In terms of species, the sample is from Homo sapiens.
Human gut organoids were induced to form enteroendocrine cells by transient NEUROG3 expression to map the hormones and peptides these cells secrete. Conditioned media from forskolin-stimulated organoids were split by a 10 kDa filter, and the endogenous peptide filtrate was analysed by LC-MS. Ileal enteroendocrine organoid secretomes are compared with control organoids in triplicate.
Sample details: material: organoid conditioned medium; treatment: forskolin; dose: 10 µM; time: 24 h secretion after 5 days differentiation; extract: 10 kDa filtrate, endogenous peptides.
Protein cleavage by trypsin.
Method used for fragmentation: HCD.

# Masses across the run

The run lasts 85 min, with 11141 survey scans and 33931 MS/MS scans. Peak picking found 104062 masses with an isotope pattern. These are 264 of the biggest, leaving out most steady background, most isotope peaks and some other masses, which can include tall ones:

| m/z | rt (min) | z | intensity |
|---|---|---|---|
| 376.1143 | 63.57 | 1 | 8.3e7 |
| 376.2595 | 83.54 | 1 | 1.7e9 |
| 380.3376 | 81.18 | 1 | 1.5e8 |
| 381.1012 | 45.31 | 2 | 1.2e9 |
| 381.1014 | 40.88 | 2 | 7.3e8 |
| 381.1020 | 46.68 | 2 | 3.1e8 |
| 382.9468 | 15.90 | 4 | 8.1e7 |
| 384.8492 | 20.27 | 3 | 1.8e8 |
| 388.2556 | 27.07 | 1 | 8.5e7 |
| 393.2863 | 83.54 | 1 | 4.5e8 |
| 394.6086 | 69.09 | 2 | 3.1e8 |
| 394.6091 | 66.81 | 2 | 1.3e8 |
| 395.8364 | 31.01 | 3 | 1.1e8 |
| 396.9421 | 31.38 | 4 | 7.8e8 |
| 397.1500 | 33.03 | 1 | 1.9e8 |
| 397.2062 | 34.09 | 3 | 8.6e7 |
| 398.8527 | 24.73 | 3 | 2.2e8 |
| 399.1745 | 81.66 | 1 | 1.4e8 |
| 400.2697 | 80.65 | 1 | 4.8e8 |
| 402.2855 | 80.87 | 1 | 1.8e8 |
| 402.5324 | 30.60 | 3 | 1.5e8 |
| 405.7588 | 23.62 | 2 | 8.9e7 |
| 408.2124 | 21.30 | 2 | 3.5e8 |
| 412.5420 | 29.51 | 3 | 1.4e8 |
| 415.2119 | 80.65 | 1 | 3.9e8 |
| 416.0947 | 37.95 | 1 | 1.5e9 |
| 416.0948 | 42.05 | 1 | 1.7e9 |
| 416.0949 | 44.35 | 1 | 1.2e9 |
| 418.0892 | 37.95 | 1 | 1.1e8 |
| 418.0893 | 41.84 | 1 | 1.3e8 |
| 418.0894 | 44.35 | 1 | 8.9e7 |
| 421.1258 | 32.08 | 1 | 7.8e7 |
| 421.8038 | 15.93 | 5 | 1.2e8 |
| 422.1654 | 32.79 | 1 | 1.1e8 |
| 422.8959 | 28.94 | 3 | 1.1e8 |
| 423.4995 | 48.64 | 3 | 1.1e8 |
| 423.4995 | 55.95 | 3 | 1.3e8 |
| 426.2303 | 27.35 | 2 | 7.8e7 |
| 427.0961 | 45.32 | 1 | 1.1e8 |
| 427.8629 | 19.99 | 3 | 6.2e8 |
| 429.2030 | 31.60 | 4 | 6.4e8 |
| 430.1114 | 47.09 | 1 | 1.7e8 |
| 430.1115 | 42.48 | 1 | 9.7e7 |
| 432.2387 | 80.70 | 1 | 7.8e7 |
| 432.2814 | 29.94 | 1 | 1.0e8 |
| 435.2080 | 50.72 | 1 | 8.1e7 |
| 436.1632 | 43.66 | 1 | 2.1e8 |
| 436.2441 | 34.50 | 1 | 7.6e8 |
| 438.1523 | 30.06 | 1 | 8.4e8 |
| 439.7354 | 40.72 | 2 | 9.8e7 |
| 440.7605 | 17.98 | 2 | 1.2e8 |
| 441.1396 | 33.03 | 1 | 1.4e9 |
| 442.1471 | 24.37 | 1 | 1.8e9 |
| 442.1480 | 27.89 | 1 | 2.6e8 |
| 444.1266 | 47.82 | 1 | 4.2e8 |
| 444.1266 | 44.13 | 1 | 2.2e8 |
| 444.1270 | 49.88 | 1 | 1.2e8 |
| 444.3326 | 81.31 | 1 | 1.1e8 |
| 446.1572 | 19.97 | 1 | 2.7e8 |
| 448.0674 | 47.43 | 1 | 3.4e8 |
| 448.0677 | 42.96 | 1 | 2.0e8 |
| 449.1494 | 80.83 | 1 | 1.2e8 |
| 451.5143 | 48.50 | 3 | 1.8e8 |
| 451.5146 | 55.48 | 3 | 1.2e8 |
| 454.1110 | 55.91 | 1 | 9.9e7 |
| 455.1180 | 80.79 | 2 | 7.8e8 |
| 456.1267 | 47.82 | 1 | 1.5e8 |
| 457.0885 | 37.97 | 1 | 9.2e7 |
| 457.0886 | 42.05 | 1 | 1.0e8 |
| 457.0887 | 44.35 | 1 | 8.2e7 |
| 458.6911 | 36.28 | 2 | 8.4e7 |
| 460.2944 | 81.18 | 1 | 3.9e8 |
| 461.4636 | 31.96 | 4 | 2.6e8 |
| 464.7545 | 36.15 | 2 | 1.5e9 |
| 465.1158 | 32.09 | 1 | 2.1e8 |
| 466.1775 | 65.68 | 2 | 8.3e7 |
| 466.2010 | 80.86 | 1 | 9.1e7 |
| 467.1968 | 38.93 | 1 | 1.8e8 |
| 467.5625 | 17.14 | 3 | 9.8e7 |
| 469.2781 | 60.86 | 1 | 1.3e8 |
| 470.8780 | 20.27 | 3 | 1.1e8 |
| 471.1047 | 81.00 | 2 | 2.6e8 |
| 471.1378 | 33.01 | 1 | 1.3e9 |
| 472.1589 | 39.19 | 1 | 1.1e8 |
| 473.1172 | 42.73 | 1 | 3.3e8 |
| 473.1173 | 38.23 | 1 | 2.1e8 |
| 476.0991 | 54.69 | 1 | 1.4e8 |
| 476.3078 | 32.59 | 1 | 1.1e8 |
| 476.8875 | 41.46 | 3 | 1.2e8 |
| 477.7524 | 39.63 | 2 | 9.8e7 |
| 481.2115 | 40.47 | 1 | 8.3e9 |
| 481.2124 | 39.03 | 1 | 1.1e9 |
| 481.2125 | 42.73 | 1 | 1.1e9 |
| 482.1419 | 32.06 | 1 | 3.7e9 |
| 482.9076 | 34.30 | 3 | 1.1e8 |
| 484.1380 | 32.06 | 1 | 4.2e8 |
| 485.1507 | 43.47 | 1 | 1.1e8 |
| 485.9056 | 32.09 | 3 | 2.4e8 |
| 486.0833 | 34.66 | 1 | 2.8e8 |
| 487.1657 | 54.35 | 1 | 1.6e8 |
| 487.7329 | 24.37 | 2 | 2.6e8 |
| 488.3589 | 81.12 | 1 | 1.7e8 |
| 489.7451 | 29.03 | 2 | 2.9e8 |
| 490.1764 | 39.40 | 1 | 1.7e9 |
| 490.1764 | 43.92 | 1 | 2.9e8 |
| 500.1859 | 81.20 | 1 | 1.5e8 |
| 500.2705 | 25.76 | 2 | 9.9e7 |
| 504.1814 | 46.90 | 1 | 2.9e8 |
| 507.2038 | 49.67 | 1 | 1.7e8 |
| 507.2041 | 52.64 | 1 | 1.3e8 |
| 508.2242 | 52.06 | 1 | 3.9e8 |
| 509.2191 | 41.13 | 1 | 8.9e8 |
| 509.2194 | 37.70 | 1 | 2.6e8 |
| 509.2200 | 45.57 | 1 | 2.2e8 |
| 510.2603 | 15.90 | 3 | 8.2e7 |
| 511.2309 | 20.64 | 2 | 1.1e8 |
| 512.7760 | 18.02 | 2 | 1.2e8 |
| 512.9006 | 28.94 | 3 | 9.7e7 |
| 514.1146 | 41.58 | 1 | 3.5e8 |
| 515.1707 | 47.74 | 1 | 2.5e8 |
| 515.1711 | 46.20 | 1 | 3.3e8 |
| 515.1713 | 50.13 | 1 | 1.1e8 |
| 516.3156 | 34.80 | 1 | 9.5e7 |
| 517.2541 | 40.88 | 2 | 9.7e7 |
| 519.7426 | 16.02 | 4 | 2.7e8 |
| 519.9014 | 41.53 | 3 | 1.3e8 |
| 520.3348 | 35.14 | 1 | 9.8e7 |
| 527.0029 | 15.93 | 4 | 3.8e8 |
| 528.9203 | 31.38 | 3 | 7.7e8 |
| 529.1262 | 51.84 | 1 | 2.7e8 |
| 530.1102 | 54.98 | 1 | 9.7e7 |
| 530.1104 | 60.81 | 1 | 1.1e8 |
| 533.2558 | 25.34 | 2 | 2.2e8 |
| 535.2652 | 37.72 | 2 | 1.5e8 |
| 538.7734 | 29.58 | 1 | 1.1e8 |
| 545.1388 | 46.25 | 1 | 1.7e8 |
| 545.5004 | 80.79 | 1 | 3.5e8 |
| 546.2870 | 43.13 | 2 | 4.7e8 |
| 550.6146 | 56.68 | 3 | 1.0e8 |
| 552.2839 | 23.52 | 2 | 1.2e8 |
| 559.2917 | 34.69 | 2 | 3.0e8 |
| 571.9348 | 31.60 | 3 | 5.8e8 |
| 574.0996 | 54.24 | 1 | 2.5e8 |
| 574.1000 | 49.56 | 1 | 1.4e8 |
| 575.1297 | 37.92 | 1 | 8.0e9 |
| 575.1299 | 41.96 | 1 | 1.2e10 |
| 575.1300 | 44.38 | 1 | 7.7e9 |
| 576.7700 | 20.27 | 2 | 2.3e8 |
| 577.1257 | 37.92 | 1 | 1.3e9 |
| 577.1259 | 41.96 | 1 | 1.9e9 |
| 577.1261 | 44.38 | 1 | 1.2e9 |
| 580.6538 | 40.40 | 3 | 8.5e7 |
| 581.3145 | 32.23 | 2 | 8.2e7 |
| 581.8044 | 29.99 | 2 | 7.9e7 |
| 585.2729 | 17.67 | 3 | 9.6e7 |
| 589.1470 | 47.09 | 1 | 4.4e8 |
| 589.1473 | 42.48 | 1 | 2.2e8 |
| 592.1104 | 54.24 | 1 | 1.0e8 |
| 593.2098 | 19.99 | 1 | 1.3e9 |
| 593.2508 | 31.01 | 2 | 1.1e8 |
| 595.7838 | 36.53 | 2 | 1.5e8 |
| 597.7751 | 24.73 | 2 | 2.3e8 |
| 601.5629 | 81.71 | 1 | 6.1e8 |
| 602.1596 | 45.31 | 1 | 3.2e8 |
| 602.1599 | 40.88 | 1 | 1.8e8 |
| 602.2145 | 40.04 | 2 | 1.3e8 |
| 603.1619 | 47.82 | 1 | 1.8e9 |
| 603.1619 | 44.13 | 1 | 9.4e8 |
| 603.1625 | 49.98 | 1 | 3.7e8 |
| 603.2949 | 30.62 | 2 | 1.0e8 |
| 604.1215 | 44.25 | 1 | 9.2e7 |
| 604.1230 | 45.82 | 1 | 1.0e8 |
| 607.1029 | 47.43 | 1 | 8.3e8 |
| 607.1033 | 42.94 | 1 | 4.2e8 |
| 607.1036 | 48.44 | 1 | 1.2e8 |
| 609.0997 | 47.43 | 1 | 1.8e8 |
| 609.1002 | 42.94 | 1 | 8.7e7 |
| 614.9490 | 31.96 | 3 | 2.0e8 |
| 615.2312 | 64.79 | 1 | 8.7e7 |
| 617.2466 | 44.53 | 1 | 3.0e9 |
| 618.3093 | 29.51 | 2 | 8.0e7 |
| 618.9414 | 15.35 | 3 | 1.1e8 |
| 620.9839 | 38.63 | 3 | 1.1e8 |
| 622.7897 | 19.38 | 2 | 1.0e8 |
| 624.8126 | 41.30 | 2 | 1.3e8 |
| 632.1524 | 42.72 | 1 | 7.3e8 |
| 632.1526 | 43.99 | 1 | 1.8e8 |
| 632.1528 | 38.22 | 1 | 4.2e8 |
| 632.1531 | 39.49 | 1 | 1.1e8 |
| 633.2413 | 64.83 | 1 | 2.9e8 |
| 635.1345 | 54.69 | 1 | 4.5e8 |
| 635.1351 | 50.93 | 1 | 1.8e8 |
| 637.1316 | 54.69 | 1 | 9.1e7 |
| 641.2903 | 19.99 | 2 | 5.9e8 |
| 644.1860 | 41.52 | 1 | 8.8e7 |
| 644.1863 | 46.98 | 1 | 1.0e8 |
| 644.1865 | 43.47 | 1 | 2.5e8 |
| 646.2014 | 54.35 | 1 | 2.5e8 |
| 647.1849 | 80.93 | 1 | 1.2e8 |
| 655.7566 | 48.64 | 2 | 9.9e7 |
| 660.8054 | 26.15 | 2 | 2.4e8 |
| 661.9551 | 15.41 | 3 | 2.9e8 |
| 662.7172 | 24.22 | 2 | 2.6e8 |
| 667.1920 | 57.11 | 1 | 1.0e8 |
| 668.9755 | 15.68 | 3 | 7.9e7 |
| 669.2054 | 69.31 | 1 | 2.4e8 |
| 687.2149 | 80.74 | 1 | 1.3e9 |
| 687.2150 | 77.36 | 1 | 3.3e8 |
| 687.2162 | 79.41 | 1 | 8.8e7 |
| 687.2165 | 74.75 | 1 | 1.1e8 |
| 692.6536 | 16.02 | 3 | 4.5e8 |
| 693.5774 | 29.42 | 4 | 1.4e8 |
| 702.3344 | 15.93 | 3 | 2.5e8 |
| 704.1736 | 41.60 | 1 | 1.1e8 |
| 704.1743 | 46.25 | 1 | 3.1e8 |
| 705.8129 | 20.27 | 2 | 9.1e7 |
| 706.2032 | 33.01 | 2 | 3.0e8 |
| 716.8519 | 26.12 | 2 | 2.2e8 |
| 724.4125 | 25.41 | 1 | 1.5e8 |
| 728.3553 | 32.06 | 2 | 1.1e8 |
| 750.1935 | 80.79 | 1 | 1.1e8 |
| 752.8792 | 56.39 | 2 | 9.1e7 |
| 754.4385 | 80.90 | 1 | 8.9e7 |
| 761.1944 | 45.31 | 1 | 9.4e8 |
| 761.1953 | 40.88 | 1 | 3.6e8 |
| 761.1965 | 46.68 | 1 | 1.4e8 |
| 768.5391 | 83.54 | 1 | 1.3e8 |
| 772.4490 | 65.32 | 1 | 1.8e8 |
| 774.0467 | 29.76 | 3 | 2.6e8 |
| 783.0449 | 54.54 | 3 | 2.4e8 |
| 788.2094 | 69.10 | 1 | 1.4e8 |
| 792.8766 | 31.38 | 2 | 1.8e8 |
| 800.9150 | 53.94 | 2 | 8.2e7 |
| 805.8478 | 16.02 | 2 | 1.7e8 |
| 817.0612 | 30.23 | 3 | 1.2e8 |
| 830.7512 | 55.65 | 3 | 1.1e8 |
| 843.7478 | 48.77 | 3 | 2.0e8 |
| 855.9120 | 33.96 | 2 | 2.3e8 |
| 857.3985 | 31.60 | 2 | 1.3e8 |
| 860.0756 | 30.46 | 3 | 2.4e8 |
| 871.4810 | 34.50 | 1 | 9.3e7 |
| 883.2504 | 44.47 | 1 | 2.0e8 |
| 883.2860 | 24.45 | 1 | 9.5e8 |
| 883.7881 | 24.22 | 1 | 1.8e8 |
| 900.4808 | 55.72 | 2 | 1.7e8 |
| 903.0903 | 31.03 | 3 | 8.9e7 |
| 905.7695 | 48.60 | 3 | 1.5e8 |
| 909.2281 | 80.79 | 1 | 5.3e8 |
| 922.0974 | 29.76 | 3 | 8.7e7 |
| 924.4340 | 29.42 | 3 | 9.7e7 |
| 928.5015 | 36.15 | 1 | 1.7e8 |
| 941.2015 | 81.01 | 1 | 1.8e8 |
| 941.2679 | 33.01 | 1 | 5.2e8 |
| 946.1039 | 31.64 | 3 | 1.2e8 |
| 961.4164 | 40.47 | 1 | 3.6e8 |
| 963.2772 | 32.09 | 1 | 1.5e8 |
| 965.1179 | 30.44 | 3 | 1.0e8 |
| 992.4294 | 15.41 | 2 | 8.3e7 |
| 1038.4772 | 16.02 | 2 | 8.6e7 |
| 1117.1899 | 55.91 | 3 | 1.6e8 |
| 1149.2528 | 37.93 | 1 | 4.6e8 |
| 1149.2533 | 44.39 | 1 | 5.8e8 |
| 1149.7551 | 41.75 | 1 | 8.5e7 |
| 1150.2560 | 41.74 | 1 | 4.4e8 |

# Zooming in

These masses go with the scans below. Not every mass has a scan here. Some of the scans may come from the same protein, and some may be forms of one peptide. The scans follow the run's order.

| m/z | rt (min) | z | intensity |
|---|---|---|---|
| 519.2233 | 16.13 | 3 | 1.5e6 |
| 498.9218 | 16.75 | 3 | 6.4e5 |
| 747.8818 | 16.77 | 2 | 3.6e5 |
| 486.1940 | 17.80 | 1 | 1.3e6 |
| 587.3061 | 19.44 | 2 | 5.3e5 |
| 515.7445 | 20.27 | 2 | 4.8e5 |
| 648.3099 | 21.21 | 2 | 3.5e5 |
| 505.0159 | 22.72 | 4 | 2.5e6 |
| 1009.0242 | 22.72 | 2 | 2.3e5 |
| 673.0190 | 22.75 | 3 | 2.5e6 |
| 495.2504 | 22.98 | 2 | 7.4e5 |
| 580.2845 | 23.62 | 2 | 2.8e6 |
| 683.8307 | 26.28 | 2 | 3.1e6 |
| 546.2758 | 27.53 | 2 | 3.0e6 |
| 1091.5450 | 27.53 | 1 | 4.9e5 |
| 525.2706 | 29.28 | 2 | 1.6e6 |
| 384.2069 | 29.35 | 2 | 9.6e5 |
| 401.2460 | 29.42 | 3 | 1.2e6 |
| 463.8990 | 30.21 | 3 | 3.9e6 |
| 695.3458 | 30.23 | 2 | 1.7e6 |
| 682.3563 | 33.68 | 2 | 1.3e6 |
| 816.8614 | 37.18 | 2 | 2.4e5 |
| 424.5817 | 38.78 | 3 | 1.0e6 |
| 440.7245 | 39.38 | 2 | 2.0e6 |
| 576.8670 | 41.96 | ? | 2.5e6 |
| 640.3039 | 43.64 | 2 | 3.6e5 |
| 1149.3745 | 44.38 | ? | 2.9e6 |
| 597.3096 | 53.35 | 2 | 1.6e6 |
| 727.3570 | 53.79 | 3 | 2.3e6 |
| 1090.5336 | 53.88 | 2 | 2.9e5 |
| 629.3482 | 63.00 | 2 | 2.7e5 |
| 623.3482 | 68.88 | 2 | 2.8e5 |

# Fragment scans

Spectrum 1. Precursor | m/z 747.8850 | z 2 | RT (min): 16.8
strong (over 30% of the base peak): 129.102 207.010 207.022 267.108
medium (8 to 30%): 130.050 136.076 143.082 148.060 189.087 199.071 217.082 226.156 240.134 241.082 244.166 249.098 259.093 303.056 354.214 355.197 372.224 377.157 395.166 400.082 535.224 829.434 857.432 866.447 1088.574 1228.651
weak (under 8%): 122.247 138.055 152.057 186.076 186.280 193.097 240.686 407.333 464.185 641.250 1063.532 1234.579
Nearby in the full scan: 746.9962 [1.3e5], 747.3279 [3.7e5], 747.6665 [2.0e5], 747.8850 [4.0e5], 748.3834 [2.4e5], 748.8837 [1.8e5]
Fragment annotation: 244.166 y2, 372.224 y3, 829.434 y7, 1228.651 y11, 267.108 b2, 395.166 b3, 129.102 y1-18, 226.156 y2-18, 354.214 y3-18, 355.197 y3-17, 249.098 b2-18, 377.157 b3-18, 464.185 b4-18, 535.224 b5-18
Proposed sequence: EHQSALEEAKQPK, 90%
From: SPARC-related modular calcium-binding protein 2 (SMOC2, Q9H3U7)

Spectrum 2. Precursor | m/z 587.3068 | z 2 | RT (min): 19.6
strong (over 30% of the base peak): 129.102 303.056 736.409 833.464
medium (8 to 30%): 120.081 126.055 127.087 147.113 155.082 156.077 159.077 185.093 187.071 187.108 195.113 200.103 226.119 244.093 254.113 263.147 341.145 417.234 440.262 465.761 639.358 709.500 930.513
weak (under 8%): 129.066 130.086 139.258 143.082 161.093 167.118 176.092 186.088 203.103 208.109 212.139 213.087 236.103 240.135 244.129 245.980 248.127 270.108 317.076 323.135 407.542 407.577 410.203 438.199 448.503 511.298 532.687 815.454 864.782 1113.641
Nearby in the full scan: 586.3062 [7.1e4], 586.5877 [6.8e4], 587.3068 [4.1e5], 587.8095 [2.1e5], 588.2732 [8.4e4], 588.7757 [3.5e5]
Fragment annotation: 187.108 y2, 440.262 y4, 511.298 y5, 639.358 y7, 736.409 y8, 833.464 y9, 417.234 y9^2+, 930.513 y10, 465.761 y10^2+, 187.071 b2, 244.093 b3, 341.145 b4, 438.199 b5, 323.135 b4-18, 159.077 a2, 410.203 a5, 127.087 internal GP-28, 129.066 internal AG, 143.082 internal AA, 155.082 internal GP, 167.118 internal PP-28, 195.113 internal PP, 200.103 internal GAA, 226.119 internal AGP, 240.135 internal AAP
Proposed sequence: DAGPPPGAAPRPA, 99%
From: Beta-1,3-N-acetylglucosaminyltransferase lunatic fringe (LFNG, Q8NES3)

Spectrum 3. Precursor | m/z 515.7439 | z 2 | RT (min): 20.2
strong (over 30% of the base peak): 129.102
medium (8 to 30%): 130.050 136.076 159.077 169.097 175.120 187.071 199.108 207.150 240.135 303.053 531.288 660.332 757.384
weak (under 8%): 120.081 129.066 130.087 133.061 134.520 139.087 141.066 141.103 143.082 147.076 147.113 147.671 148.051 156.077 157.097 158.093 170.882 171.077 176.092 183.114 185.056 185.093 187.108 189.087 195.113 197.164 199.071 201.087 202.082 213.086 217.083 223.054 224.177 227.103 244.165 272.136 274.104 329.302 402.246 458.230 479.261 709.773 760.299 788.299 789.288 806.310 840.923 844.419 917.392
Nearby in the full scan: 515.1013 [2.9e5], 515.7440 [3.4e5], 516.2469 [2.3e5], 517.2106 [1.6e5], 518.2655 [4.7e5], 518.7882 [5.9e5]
Fragment annotation: 175.120 y1, 402.246 y3, 531.288 y4, 660.332 y5, 757.384 y6, 844.419 y7, 458.230 y8^2+, 187.071 b2, 274.104 b3, 158.093 y1-17, 272.136 y2-17, 159.077 a2
Proposed sequence: DASPEELNR, 99%
From: Peptide YY (PYY, P10082)

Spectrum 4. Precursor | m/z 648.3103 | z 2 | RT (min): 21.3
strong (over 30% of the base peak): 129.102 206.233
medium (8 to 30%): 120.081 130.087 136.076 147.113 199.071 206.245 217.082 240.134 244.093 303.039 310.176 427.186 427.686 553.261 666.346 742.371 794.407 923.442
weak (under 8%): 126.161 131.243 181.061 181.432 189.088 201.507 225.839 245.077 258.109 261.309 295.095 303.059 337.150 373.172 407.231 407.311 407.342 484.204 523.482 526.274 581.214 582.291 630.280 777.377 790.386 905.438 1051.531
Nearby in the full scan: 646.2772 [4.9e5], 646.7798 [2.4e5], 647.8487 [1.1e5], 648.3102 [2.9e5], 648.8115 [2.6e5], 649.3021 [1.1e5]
Fragment annotation: 147.113 y1, 310.176 y2, 553.261 y4, 666.346 y5, 794.407 y6, 923.442 y7, 526.274 y8^2+, 245.077 b2, 373.172 b3, 129.102 y1-18, 130.087 y1-17, 777.377 y6-17, 905.438 y7-18, 484.204 b4-18, 217.082 a2, 136.076 Imm-Y
Proposed sequence: DEKEQLNEYK, 99%
From: Plectin (PLEC, Q15149)

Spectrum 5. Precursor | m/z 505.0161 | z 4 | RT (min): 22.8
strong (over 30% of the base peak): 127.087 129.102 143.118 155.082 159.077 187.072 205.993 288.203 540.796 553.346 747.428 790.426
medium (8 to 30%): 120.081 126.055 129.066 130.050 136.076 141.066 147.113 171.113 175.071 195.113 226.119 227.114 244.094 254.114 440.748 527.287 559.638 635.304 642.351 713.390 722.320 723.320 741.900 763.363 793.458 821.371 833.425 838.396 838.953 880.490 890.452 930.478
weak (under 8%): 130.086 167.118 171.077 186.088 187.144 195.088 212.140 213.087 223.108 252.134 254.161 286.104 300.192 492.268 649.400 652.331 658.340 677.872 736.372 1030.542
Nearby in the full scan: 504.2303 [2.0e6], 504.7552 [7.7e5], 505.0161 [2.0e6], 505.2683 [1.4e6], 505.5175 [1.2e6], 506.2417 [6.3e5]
Against scan 2, the neutral mass is about 843.44 Da heavier. Shared peaks include scan 2's b2 and b3. Shifted by that mass, divided by the ion's charge: that scan's y2 to 1030.542 (y10 here), y9^2+ to 838.953 (y17^2+ here).
Fragment annotation: 300.192 y3, 553.346 y5, 747.428 y7, 1030.542 y10, 642.351 y12^2+, 677.872 y13^2+, 713.390 y14^2+, 741.900 y15^2+, 790.426 y16^2+, 527.287 y16^3+, 838.953 y17^2+, 559.638 y17^3+, 187.072 b2, 244.094 b3, 159.077 a2, 226.119 internal AGP, 252.134 internal GPP
Proposed sequence: DAGPPPGAAPRPADGHPRPLA, 99%
From: Beta-1,3-N-acetylglucosaminyltransferase lunatic fringe (LFNG, Q8NES3)

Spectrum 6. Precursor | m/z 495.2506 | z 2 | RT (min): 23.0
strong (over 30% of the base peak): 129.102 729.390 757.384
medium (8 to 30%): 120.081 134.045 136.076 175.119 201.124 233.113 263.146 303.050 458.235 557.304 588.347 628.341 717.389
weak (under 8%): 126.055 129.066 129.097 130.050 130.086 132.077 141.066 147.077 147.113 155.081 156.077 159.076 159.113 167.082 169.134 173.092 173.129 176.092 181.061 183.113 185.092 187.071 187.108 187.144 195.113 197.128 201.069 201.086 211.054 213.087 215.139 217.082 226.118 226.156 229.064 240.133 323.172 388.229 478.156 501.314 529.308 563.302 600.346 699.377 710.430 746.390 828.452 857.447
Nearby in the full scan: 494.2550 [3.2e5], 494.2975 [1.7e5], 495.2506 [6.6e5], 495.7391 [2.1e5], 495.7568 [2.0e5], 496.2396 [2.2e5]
Fragment annotation: 134.045 y1, 233.113 y2, 187.108 b2, 458.235 b4, 557.304 b5, 628.341 b6, 757.384 b7, 159.113 a2, 529.308 a5, 600.346 a6, 729.390 a7
Proposed sequence: SVRDVAEVD, 99%
From: Plectin (PLEC, Q15149)

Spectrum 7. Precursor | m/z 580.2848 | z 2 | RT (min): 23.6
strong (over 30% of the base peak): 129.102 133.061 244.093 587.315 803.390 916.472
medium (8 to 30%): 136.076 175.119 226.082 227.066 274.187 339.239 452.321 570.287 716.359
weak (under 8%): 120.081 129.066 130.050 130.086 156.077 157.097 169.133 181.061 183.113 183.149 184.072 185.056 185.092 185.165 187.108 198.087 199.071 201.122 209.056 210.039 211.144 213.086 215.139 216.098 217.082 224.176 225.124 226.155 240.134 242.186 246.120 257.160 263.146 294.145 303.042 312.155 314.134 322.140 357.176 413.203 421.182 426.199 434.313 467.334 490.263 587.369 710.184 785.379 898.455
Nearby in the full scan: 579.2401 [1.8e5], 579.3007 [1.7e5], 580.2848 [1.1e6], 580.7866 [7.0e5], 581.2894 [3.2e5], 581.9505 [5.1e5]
Fragment annotation: 175.119 y1, 274.187 y2, 490.263 y4, 587.315 y5, 716.359 y6, 803.390 y7, 916.472 y8, 244.093 b2, 357.176 b3, 257.160 y2-17, 570.287 y5-17, 785.379 y7-18, 898.455 y8-18, 226.082 b2-18, 227.066 b2-17, 426.199 b4-18, 216.098 a2, 157.097 internal PS-28, 183.113 internal LS-18, 185.092 internal PS, 199.071 internal SE-18, 201.122 internal LS, 217.082 internal SE, 314.134 internal SEP, 413.203 internal PSEV
Proposed sequence: DQLSEPSEVR, 99%
From: Plectin (PLEC, Q15149)

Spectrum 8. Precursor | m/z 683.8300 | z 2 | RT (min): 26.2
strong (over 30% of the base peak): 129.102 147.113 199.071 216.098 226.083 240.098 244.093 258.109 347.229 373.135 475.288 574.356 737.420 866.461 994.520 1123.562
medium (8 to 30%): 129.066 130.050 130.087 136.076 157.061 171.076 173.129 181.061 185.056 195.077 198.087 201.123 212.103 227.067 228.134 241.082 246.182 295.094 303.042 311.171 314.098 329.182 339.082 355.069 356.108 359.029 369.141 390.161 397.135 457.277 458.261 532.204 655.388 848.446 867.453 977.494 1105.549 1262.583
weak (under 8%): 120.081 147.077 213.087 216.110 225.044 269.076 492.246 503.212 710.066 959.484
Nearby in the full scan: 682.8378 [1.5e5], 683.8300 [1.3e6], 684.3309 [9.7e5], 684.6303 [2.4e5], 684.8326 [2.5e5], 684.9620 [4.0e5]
Fragment annotation: 147.113 y1, 246.182 y2, 347.229 y3, 475.288 y4, 574.356 y5, 737.420 y6, 866.461 y7, 994.520 y8, 1123.562 y9, 244.093 b2, 373.135 b3, 129.102 y1-18, 130.087 y1-17, 457.277 y4-18, 458.261 y4-17, 848.446 y7-18, 977.494 y8-17, 1105.549 y9-18, 226.083 b2-18, 227.067 b2-17, 356.108 b3-17, 216.098 a2, 173.129 internal TV-28, 201.123 internal TV, 228.134 internal VQ, 240.098 internal EQ-18, 258.109 internal EQ, 311.171 internal VQT-18, 329.182 internal VQT, 492.246 internal YVQT, 136.076 Imm-Y
Proposed sequence: NEEQEYVQTVK, 99%
From: Annexin A1 (ANXA1, P04083)

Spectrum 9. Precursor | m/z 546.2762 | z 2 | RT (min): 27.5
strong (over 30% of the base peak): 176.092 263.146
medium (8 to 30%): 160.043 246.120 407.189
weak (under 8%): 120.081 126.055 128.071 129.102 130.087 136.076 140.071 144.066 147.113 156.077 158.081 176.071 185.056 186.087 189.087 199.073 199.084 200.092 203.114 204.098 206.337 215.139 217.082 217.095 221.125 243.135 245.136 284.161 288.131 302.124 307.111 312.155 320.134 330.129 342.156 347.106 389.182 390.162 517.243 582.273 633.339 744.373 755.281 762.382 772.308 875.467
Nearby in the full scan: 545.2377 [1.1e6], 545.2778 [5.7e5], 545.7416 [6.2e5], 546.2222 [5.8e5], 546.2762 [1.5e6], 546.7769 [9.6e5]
Fragment annotation: 147.113 y1, 633.339 y5, 762.382 y6, 875.467 y7, 217.082 b2, 129.102 y1-18, 130.087 y1-17, 389.182 y3-17, 517.243 y4-17, 744.373 y6-18, 199.073 b2-18, 312.155 b3-18, 189.087 a2
Proposed sequence: DTIEVQQMK, 90%
From: Ezrin (EZR, P15311) (or a close relative)

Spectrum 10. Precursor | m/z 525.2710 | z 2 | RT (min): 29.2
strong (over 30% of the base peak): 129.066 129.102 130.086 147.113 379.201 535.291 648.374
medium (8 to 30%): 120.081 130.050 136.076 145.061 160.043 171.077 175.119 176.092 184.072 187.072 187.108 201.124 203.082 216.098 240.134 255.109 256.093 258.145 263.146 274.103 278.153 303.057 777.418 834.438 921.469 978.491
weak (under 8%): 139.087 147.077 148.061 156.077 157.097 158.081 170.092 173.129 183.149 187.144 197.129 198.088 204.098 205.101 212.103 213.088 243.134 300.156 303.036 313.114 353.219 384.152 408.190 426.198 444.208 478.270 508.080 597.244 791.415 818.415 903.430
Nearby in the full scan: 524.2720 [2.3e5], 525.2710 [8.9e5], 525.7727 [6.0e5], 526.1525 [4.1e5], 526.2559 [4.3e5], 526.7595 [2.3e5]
Fragment annotation: 147.113 y1, 278.153 y2, 379.201 y3, 478.270 y4, 535.291 y5, 648.374 y6, 777.418 y7, 834.438 y8, 921.469 y9, 978.491 y10, 129.066 b2, 216.098 b3, 903.430 b10, 129.102 y1-18, 130.086 y1-17, 198.088 b3-18, 255.109 b4-18, 384.152 b5-18, 240.134 internal GVT-18, 256.093 internal SGE-18, 258.145 internal GVT, 274.103 internal SGE, 300.156 internal GEL
Proposed sequence: AGSGELGVTMK, 99%
From: Filamin-B (FLNB, O75369)

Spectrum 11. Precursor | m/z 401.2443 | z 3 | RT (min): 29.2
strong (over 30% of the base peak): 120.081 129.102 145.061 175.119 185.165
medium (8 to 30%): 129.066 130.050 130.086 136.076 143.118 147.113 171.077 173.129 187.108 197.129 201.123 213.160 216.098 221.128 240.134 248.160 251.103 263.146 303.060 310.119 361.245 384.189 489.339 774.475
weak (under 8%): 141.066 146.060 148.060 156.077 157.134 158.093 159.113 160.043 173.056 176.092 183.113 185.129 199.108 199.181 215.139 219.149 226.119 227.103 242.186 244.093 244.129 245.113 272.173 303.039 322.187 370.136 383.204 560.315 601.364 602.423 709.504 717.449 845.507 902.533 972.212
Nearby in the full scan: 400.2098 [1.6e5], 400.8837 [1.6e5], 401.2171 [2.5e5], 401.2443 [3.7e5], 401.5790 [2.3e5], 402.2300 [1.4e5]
Fragment annotation: 147.113 y1, 248.160 y2, 361.245 y3, 489.339 y4, 602.423 y5, 717.449 y6, 774.475 y7, 845.507 y8, 902.533 y9, 213.160 b2, 129.102 y1-18, 130.086 y1-17, 185.165 a2, 601.364 parent^2+, 216.098 internal SGA, 226.119 internal VSG-18, 244.093 internal AGD, 244.129 internal VSG
Proposed sequence: LVSGAGDIKLTK, 99%
From: T-complex protein 1 subunit zeta (CCT6A, P40227) (or a close relative)

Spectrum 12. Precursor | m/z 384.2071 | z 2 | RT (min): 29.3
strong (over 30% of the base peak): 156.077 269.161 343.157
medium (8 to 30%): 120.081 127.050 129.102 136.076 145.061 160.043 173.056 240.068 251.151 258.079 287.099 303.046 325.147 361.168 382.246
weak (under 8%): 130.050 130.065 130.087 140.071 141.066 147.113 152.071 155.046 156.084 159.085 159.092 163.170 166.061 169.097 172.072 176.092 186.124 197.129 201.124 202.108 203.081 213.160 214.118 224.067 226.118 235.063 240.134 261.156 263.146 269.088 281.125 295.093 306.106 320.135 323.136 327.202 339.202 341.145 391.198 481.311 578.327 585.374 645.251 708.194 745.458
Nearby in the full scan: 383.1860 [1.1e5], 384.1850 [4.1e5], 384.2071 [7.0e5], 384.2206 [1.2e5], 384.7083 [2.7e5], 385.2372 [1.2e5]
Fragment annotation: 156.077 y1, 269.161 y2, 382.246 y3, 481.311 y4, 173.056 b2, 287.099 b3, 251.151 y2-18, 578.327 y5-17, 155.046 b2-18, 269.088 b3-18, 145.061 a2, 327.202 internal NVL
Proposed sequence: DGNVLLH, 98%
From: T-complex protein 1 subunit zeta (CCT6A, P40227)

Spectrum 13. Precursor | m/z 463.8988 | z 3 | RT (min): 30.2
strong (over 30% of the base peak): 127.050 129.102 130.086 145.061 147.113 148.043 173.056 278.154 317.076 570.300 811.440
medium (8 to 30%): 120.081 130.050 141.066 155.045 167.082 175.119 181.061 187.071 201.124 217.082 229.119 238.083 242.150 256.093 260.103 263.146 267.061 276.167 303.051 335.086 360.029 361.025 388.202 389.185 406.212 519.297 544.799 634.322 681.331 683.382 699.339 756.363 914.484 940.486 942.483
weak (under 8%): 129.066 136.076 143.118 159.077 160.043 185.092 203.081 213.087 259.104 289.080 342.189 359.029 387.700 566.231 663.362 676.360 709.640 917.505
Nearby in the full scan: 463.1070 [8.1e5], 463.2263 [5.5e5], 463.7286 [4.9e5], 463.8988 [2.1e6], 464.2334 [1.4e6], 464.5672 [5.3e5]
Fragment annotation: 147.113 y1, 278.154 y2, 406.212 y3, 519.297 y4, 634.322 y5, 544.799 y9^2+, 173.056 b2, 756.363 b7, 129.102 y1-18, 130.086 y1-17, 388.202 y3-18, 389.185 y3-17, 155.045 b2-18, 145.061 a2, 342.189 internal GQR
Proposed sequence: DGEGQRIDIQMK, 99%
From: Filamin-B (FLNB, O75369)

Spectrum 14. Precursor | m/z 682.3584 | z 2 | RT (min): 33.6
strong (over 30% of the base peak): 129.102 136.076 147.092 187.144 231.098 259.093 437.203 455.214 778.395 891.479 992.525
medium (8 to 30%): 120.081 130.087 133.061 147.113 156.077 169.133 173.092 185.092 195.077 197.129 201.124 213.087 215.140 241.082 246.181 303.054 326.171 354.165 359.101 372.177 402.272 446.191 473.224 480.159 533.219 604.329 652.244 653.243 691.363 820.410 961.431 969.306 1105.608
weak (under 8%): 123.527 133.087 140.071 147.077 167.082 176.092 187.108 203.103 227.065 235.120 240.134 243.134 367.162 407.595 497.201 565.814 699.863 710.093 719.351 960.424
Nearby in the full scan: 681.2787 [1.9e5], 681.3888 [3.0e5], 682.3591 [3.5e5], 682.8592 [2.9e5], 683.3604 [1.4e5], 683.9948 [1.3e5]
Fragment annotation: 147.113 y1, 246.181 y2, 402.272 y4, 604.329 y6, 691.363 y7, 778.395 y8, 891.479 y9, 992.525 y10, 1105.608 y11, 259.093 b2, 372.177 b3, 473.224 b4, 129.102 y1-18, 130.087 y1-17, 241.082 b2-18, 354.165 b3-18, 455.214 b4-18, 231.098 a2, 187.144 internal IT-28, 197.129 internal IT-18, 201.124 internal IS, 215.140 internal IT, 243.134 internal EI
Proposed sequence: EEITISSSDGVVK, 90%
From: Plectin (PLEC, Q15149)

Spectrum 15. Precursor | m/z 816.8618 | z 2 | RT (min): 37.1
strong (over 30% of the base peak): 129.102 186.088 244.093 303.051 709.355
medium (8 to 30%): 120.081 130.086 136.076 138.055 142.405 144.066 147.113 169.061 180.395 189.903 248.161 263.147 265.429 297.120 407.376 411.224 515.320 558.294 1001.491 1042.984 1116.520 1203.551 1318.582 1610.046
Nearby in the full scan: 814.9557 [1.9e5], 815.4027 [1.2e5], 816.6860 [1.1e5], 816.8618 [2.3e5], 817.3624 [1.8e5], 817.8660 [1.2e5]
Fragment annotation: 147.113 y1, 248.161 y2, 411.224 y3, 558.294 y4, 1001.491 y8, 1116.520 y9, 1203.551 y10, 1318.582 y11, 129.102 y1-18, 130.086 y1-17, 169.061 b2-18, 297.120 b3-18, 120.081 Imm-F, 136.076 Imm-Y
Proposed sequence: EGQDSDSDQLFYTK, 99%
From: Procollagen-lysine,2-oxoglutarate 5-dioxygenase 1 (PLOD1, Q02809)

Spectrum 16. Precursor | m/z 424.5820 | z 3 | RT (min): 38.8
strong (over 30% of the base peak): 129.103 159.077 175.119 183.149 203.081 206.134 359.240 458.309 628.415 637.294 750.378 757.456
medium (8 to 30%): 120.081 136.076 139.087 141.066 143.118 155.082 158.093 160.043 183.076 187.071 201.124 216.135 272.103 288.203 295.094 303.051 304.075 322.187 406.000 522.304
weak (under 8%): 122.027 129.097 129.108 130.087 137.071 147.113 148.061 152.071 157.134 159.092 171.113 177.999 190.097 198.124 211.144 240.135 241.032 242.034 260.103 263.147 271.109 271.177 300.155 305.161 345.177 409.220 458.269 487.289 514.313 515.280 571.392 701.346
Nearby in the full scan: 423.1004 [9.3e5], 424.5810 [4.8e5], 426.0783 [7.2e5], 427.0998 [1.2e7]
Fragment annotation: 175.119 y1, 288.203 y2, 359.240 y3, 458.309 y4, 571.392 y5, 628.415 y6, 757.456 y7, 187.071 b2, 300.155 b3, 515.280 b5, 701.346 b7, 158.093 y1-17, 271.177 y2-17, 159.077 a2, 487.289 a5, 345.177 internal SKE
Proposed sequence: DALSKEGIVALR, 99%
From: T-complex protein 1 subunit zeta (CCT6A, P40227)

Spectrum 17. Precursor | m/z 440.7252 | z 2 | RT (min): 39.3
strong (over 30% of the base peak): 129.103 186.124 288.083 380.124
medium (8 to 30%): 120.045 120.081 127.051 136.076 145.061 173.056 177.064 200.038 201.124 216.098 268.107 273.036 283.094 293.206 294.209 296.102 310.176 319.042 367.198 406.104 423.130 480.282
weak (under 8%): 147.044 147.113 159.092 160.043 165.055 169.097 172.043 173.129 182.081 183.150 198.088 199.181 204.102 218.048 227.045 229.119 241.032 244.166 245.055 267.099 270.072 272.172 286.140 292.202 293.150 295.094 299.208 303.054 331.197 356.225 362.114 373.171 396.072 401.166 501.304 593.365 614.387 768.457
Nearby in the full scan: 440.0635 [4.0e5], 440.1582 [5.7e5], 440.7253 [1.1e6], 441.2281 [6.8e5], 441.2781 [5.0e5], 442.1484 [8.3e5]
Fragment annotation: 182.081 y1, 310.176 y2, 367.198 y3, 480.282 y4, 593.365 y5, 173.056 b2, 288.083 b3, 401.166 b4, 293.150 y2-17, 270.072 b3-18, 145.061 a2, 373.171 a4, 286.140 internal GDI, 299.208 internal LGK, 136.076 Imm-Y
Proposed sequence: DGDILGKY, 99%
From: 10 kDa heat shock protein, mitochondrial (HSPE1, P61604)

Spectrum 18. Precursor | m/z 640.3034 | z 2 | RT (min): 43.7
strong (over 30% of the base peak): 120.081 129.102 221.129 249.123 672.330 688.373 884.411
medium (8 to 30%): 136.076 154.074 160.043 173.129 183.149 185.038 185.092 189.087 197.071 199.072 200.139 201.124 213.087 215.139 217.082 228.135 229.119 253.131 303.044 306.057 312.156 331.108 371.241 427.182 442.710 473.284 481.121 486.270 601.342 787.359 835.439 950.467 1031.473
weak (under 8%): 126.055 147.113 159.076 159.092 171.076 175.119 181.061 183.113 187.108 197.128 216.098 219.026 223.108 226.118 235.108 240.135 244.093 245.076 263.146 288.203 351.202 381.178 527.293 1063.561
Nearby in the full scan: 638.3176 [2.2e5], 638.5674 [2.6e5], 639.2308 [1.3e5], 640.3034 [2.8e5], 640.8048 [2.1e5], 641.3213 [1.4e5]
Fragment annotation: 215.139 y2, 371.241 y3, 486.270 y4, 672.330 y6, 787.359 y7, 884.411 y8, 442.710 y8^2+, 1031.473 y9, 249.123 b2, 197.128 y2-18, 221.129 a2, 120.081 Imm-F
Proposed sequence: TFFPDGEDRPV, 99%
From: Peptide YY (PYY, P10082)

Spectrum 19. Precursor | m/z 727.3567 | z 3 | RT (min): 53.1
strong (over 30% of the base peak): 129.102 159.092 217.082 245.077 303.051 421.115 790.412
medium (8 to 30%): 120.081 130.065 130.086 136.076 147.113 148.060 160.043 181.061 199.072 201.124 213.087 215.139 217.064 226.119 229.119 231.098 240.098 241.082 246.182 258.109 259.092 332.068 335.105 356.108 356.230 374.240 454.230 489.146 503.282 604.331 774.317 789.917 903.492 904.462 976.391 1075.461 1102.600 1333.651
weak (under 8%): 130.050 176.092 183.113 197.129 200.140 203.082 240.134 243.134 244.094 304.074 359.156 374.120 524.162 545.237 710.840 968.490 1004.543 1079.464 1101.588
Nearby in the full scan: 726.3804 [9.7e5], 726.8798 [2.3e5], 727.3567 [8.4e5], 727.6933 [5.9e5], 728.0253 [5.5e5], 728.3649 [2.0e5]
Fragment annotation: 147.113 y1, 246.182 y2, 374.240 y3, 503.282 y4, 604.331 y5, 790.412 y6, 903.492 y7, 1004.543 y8, 1101.588 y9, 789.917 y13^2+, 968.490 y16^2+, 245.077 b2, 374.120 b3, 489.146 b4, 1079.464 b9, 129.102 y1-18, 130.086 y1-17, 356.230 y3-18, 356.108 b3-18, 217.082 a2, 197.129 internal TL-18, 201.124 internal DI-28, 213.087 internal TE-18, 215.139 internal TL, 229.119 internal DI, 231.098 internal TE, 240.098 internal EQ-18, 241.082 internal EE-18, 258.109 internal EQ, 259.092 internal EE, 359.156 internal TEQ, 545.237 internal WTEQ, 136.076 Imm-Y, 159.092 Imm-W, 1102.600 y9 isotope
Proposed sequence: DEEDIASRYPTLWTEQVK, 99%
From: SPARC-related modular calcium-binding protein 2 (SMOC2, Q9H3U7)

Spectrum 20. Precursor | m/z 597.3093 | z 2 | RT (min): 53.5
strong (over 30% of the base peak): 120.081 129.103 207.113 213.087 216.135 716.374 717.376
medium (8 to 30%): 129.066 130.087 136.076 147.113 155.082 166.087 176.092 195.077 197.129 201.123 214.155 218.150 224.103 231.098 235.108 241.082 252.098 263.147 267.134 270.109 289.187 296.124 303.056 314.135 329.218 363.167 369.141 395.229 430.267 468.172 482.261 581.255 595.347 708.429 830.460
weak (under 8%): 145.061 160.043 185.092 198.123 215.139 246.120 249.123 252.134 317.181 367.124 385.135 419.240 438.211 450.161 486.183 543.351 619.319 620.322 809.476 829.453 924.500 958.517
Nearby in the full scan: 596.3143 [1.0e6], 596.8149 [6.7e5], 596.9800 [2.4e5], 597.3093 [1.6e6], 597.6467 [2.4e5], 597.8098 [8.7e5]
Fragment annotation: 166.087 y1, 267.134 y2, 395.229 y3, 482.261 y4, 595.347 y5, 708.429 y6, 809.476 y7, 924.500 y8, 270.109 b3, 385.135 b4, 486.183 b5, 249.123 y2-18, 252.098 b3-18, 367.124 b4-18, 468.172 b5-18, 581.255 b6-18, 145.061 a2, 296.124 internal PDT-18, 314.135 internal PDT, 317.181 internal SKT, 329.218 internal LSK, 430.267 internal LSKT, 120.081 Imm-F
Proposed sequence: DGPDTLLSKTF, 98%
From: Peptide YY (PYY, P10082)

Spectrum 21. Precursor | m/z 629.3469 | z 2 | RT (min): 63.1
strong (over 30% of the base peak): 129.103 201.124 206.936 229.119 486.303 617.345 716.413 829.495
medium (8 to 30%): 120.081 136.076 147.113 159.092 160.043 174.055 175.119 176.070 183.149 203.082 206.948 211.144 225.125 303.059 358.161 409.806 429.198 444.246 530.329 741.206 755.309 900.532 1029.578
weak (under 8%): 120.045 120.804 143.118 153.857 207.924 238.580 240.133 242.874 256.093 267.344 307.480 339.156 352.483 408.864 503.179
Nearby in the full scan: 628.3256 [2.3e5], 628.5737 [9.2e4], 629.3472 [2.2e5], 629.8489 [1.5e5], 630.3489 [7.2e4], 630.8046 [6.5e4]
Fragment annotation: 175.119 y1, 486.303 y4, 617.345 y5, 716.413 y6, 829.495 y7, 900.532 y8, 1029.578 y9, 229.119 b2, 358.161 b3, 429.198 b4, 201.124 a2
Proposed sequence: DLEALVMPTLR, 99%
From: Serine/threonine-protein phosphatase 2A 65 kDa regulatory subunit A alpha isoform (PPP2R1A, P30153)

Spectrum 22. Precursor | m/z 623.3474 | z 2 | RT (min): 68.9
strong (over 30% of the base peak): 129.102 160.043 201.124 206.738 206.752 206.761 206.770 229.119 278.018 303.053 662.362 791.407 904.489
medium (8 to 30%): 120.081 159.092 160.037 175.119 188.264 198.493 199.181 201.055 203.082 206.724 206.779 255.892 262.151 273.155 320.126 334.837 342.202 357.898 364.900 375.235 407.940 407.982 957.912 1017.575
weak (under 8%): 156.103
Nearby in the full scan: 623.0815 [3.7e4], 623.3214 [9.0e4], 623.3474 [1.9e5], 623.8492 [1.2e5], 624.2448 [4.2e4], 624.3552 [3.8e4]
Fragment annotation: 175.119 y1, 262.151 y2, 375.235 y3, 662.362 y5, 791.407 y6, 904.489 y7, 1017.575 y8, 229.119 b2, 342.202 b3, 201.124 a2, 159.092 Imm-W
Proposed sequence: DLLLETWISR, 99%
From: Beta-1,3-N-acetylglucosaminyltransferase lunatic fringe (LFNG, Q8NES3)

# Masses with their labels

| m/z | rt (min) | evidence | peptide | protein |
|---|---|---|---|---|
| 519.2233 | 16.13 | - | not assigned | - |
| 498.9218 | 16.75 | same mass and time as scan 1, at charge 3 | EHQSALEEAKQPK | SMOC2 |
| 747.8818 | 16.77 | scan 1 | EHQSALEEAKQPK | SMOC2 |
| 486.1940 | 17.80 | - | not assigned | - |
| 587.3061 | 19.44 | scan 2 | DAGPPPGAAPRPA | LFNG |
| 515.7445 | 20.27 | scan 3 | DASPEELNR | PYY |
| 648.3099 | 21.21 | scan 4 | DEKEQLNEYK | PLEC |
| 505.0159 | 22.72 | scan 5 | DAGPPPGAAPRPADGHPRPLA | LFNG |
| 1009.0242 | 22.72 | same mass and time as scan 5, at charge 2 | DAGPPPGAAPRPADGHPRPLA | LFNG |
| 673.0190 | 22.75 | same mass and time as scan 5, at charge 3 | DAGPPPGAAPRPADGHPRPLA | LFNG |
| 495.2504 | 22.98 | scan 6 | SVRDVAEVD | PLEC |
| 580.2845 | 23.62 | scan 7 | DQLSEPSEVR | PLEC |
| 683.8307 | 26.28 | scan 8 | NEEQEYVQTVK | ANXA1 |
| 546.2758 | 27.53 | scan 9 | DTIEVQQMK | EZR (or a close relative) |
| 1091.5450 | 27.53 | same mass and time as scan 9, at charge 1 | DTIEVQQMK | EZR (or a close relative) |
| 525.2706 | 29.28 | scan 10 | AGSGELGVTMK | FLNB |
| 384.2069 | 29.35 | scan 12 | DGNVLLH | CCT6A |
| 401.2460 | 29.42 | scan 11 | LVSGAGDIKLTK | CCT6A (or a close relative) |
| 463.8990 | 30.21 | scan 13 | DGEGQRIDIQMK | FLNB |
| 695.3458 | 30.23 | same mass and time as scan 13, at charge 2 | DGEGQRIDIQMK | FLNB |
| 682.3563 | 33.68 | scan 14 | EEITISSSDGVVK | PLEC |
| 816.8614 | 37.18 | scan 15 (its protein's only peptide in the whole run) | EGQDSDSDQLFYTK | PLOD1 (rests on one peptide) |
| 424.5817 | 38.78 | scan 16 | DALSKEGIVALR | CCT6A |
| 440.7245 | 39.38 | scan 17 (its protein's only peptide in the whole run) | DGDILGKY | HSPE1 (rests on one peptide) |
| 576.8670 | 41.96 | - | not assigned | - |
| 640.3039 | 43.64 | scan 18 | TFFPDGEDRPV | PYY |
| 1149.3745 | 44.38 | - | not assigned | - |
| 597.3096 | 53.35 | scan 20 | DGPDTLLSKTF | PYY |
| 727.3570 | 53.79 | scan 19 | DEEDIASRYPTLWTEQVK | SMOC2 |
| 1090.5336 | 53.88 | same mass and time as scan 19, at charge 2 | DEEDIASRYPTLWTEQVK | SMOC2 |
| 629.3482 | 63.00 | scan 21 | DLEALVMPTLR | PPP2R1A |
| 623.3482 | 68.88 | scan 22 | DLLLETWISR | LFNG |

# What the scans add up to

- Scans 1 and 19: 2 peptides of SPARC-related modular calcium-binding protein 2 (SMOC2, Q9H3U7). These scans cover residues 185-202 and 219-231 of its 446 residues.
- Scans 2, 5 and 22: 3 peptides of Beta-1,3-N-acetylglucosaminyltransferase lunatic fringe (LFNG, Q8NES3). These scans cover residues 87-107 and 131-140 of its 379 residues.
- Scans 3, 18 and 20: 3 peptides of Peptide YY (PYY, P10082). These scans cover residues 39-47 and 68-87 of its 97 residues.
- Scans 4, 6, 7 and 14: 4 peptides of Plectin (PLEC, Q15149). These scans cover residues 906-915, 3143-3151, 3972-3981 and 4316-4328 of its 4684 residues.
- Scans 10 and 13: 2 peptides of Filamin-B (FLNB, O75369). These scans cover residues 482-492 and 686-697 of its 2602 residues.
- Scans 11, 12 and 16: 3 peptides of T-complex protein 1 subunit zeta (CCT6A, P40227). These scans cover residues 47-65 and 303-314 of its 531 residues. 1 of the peptides could also come from a close relative.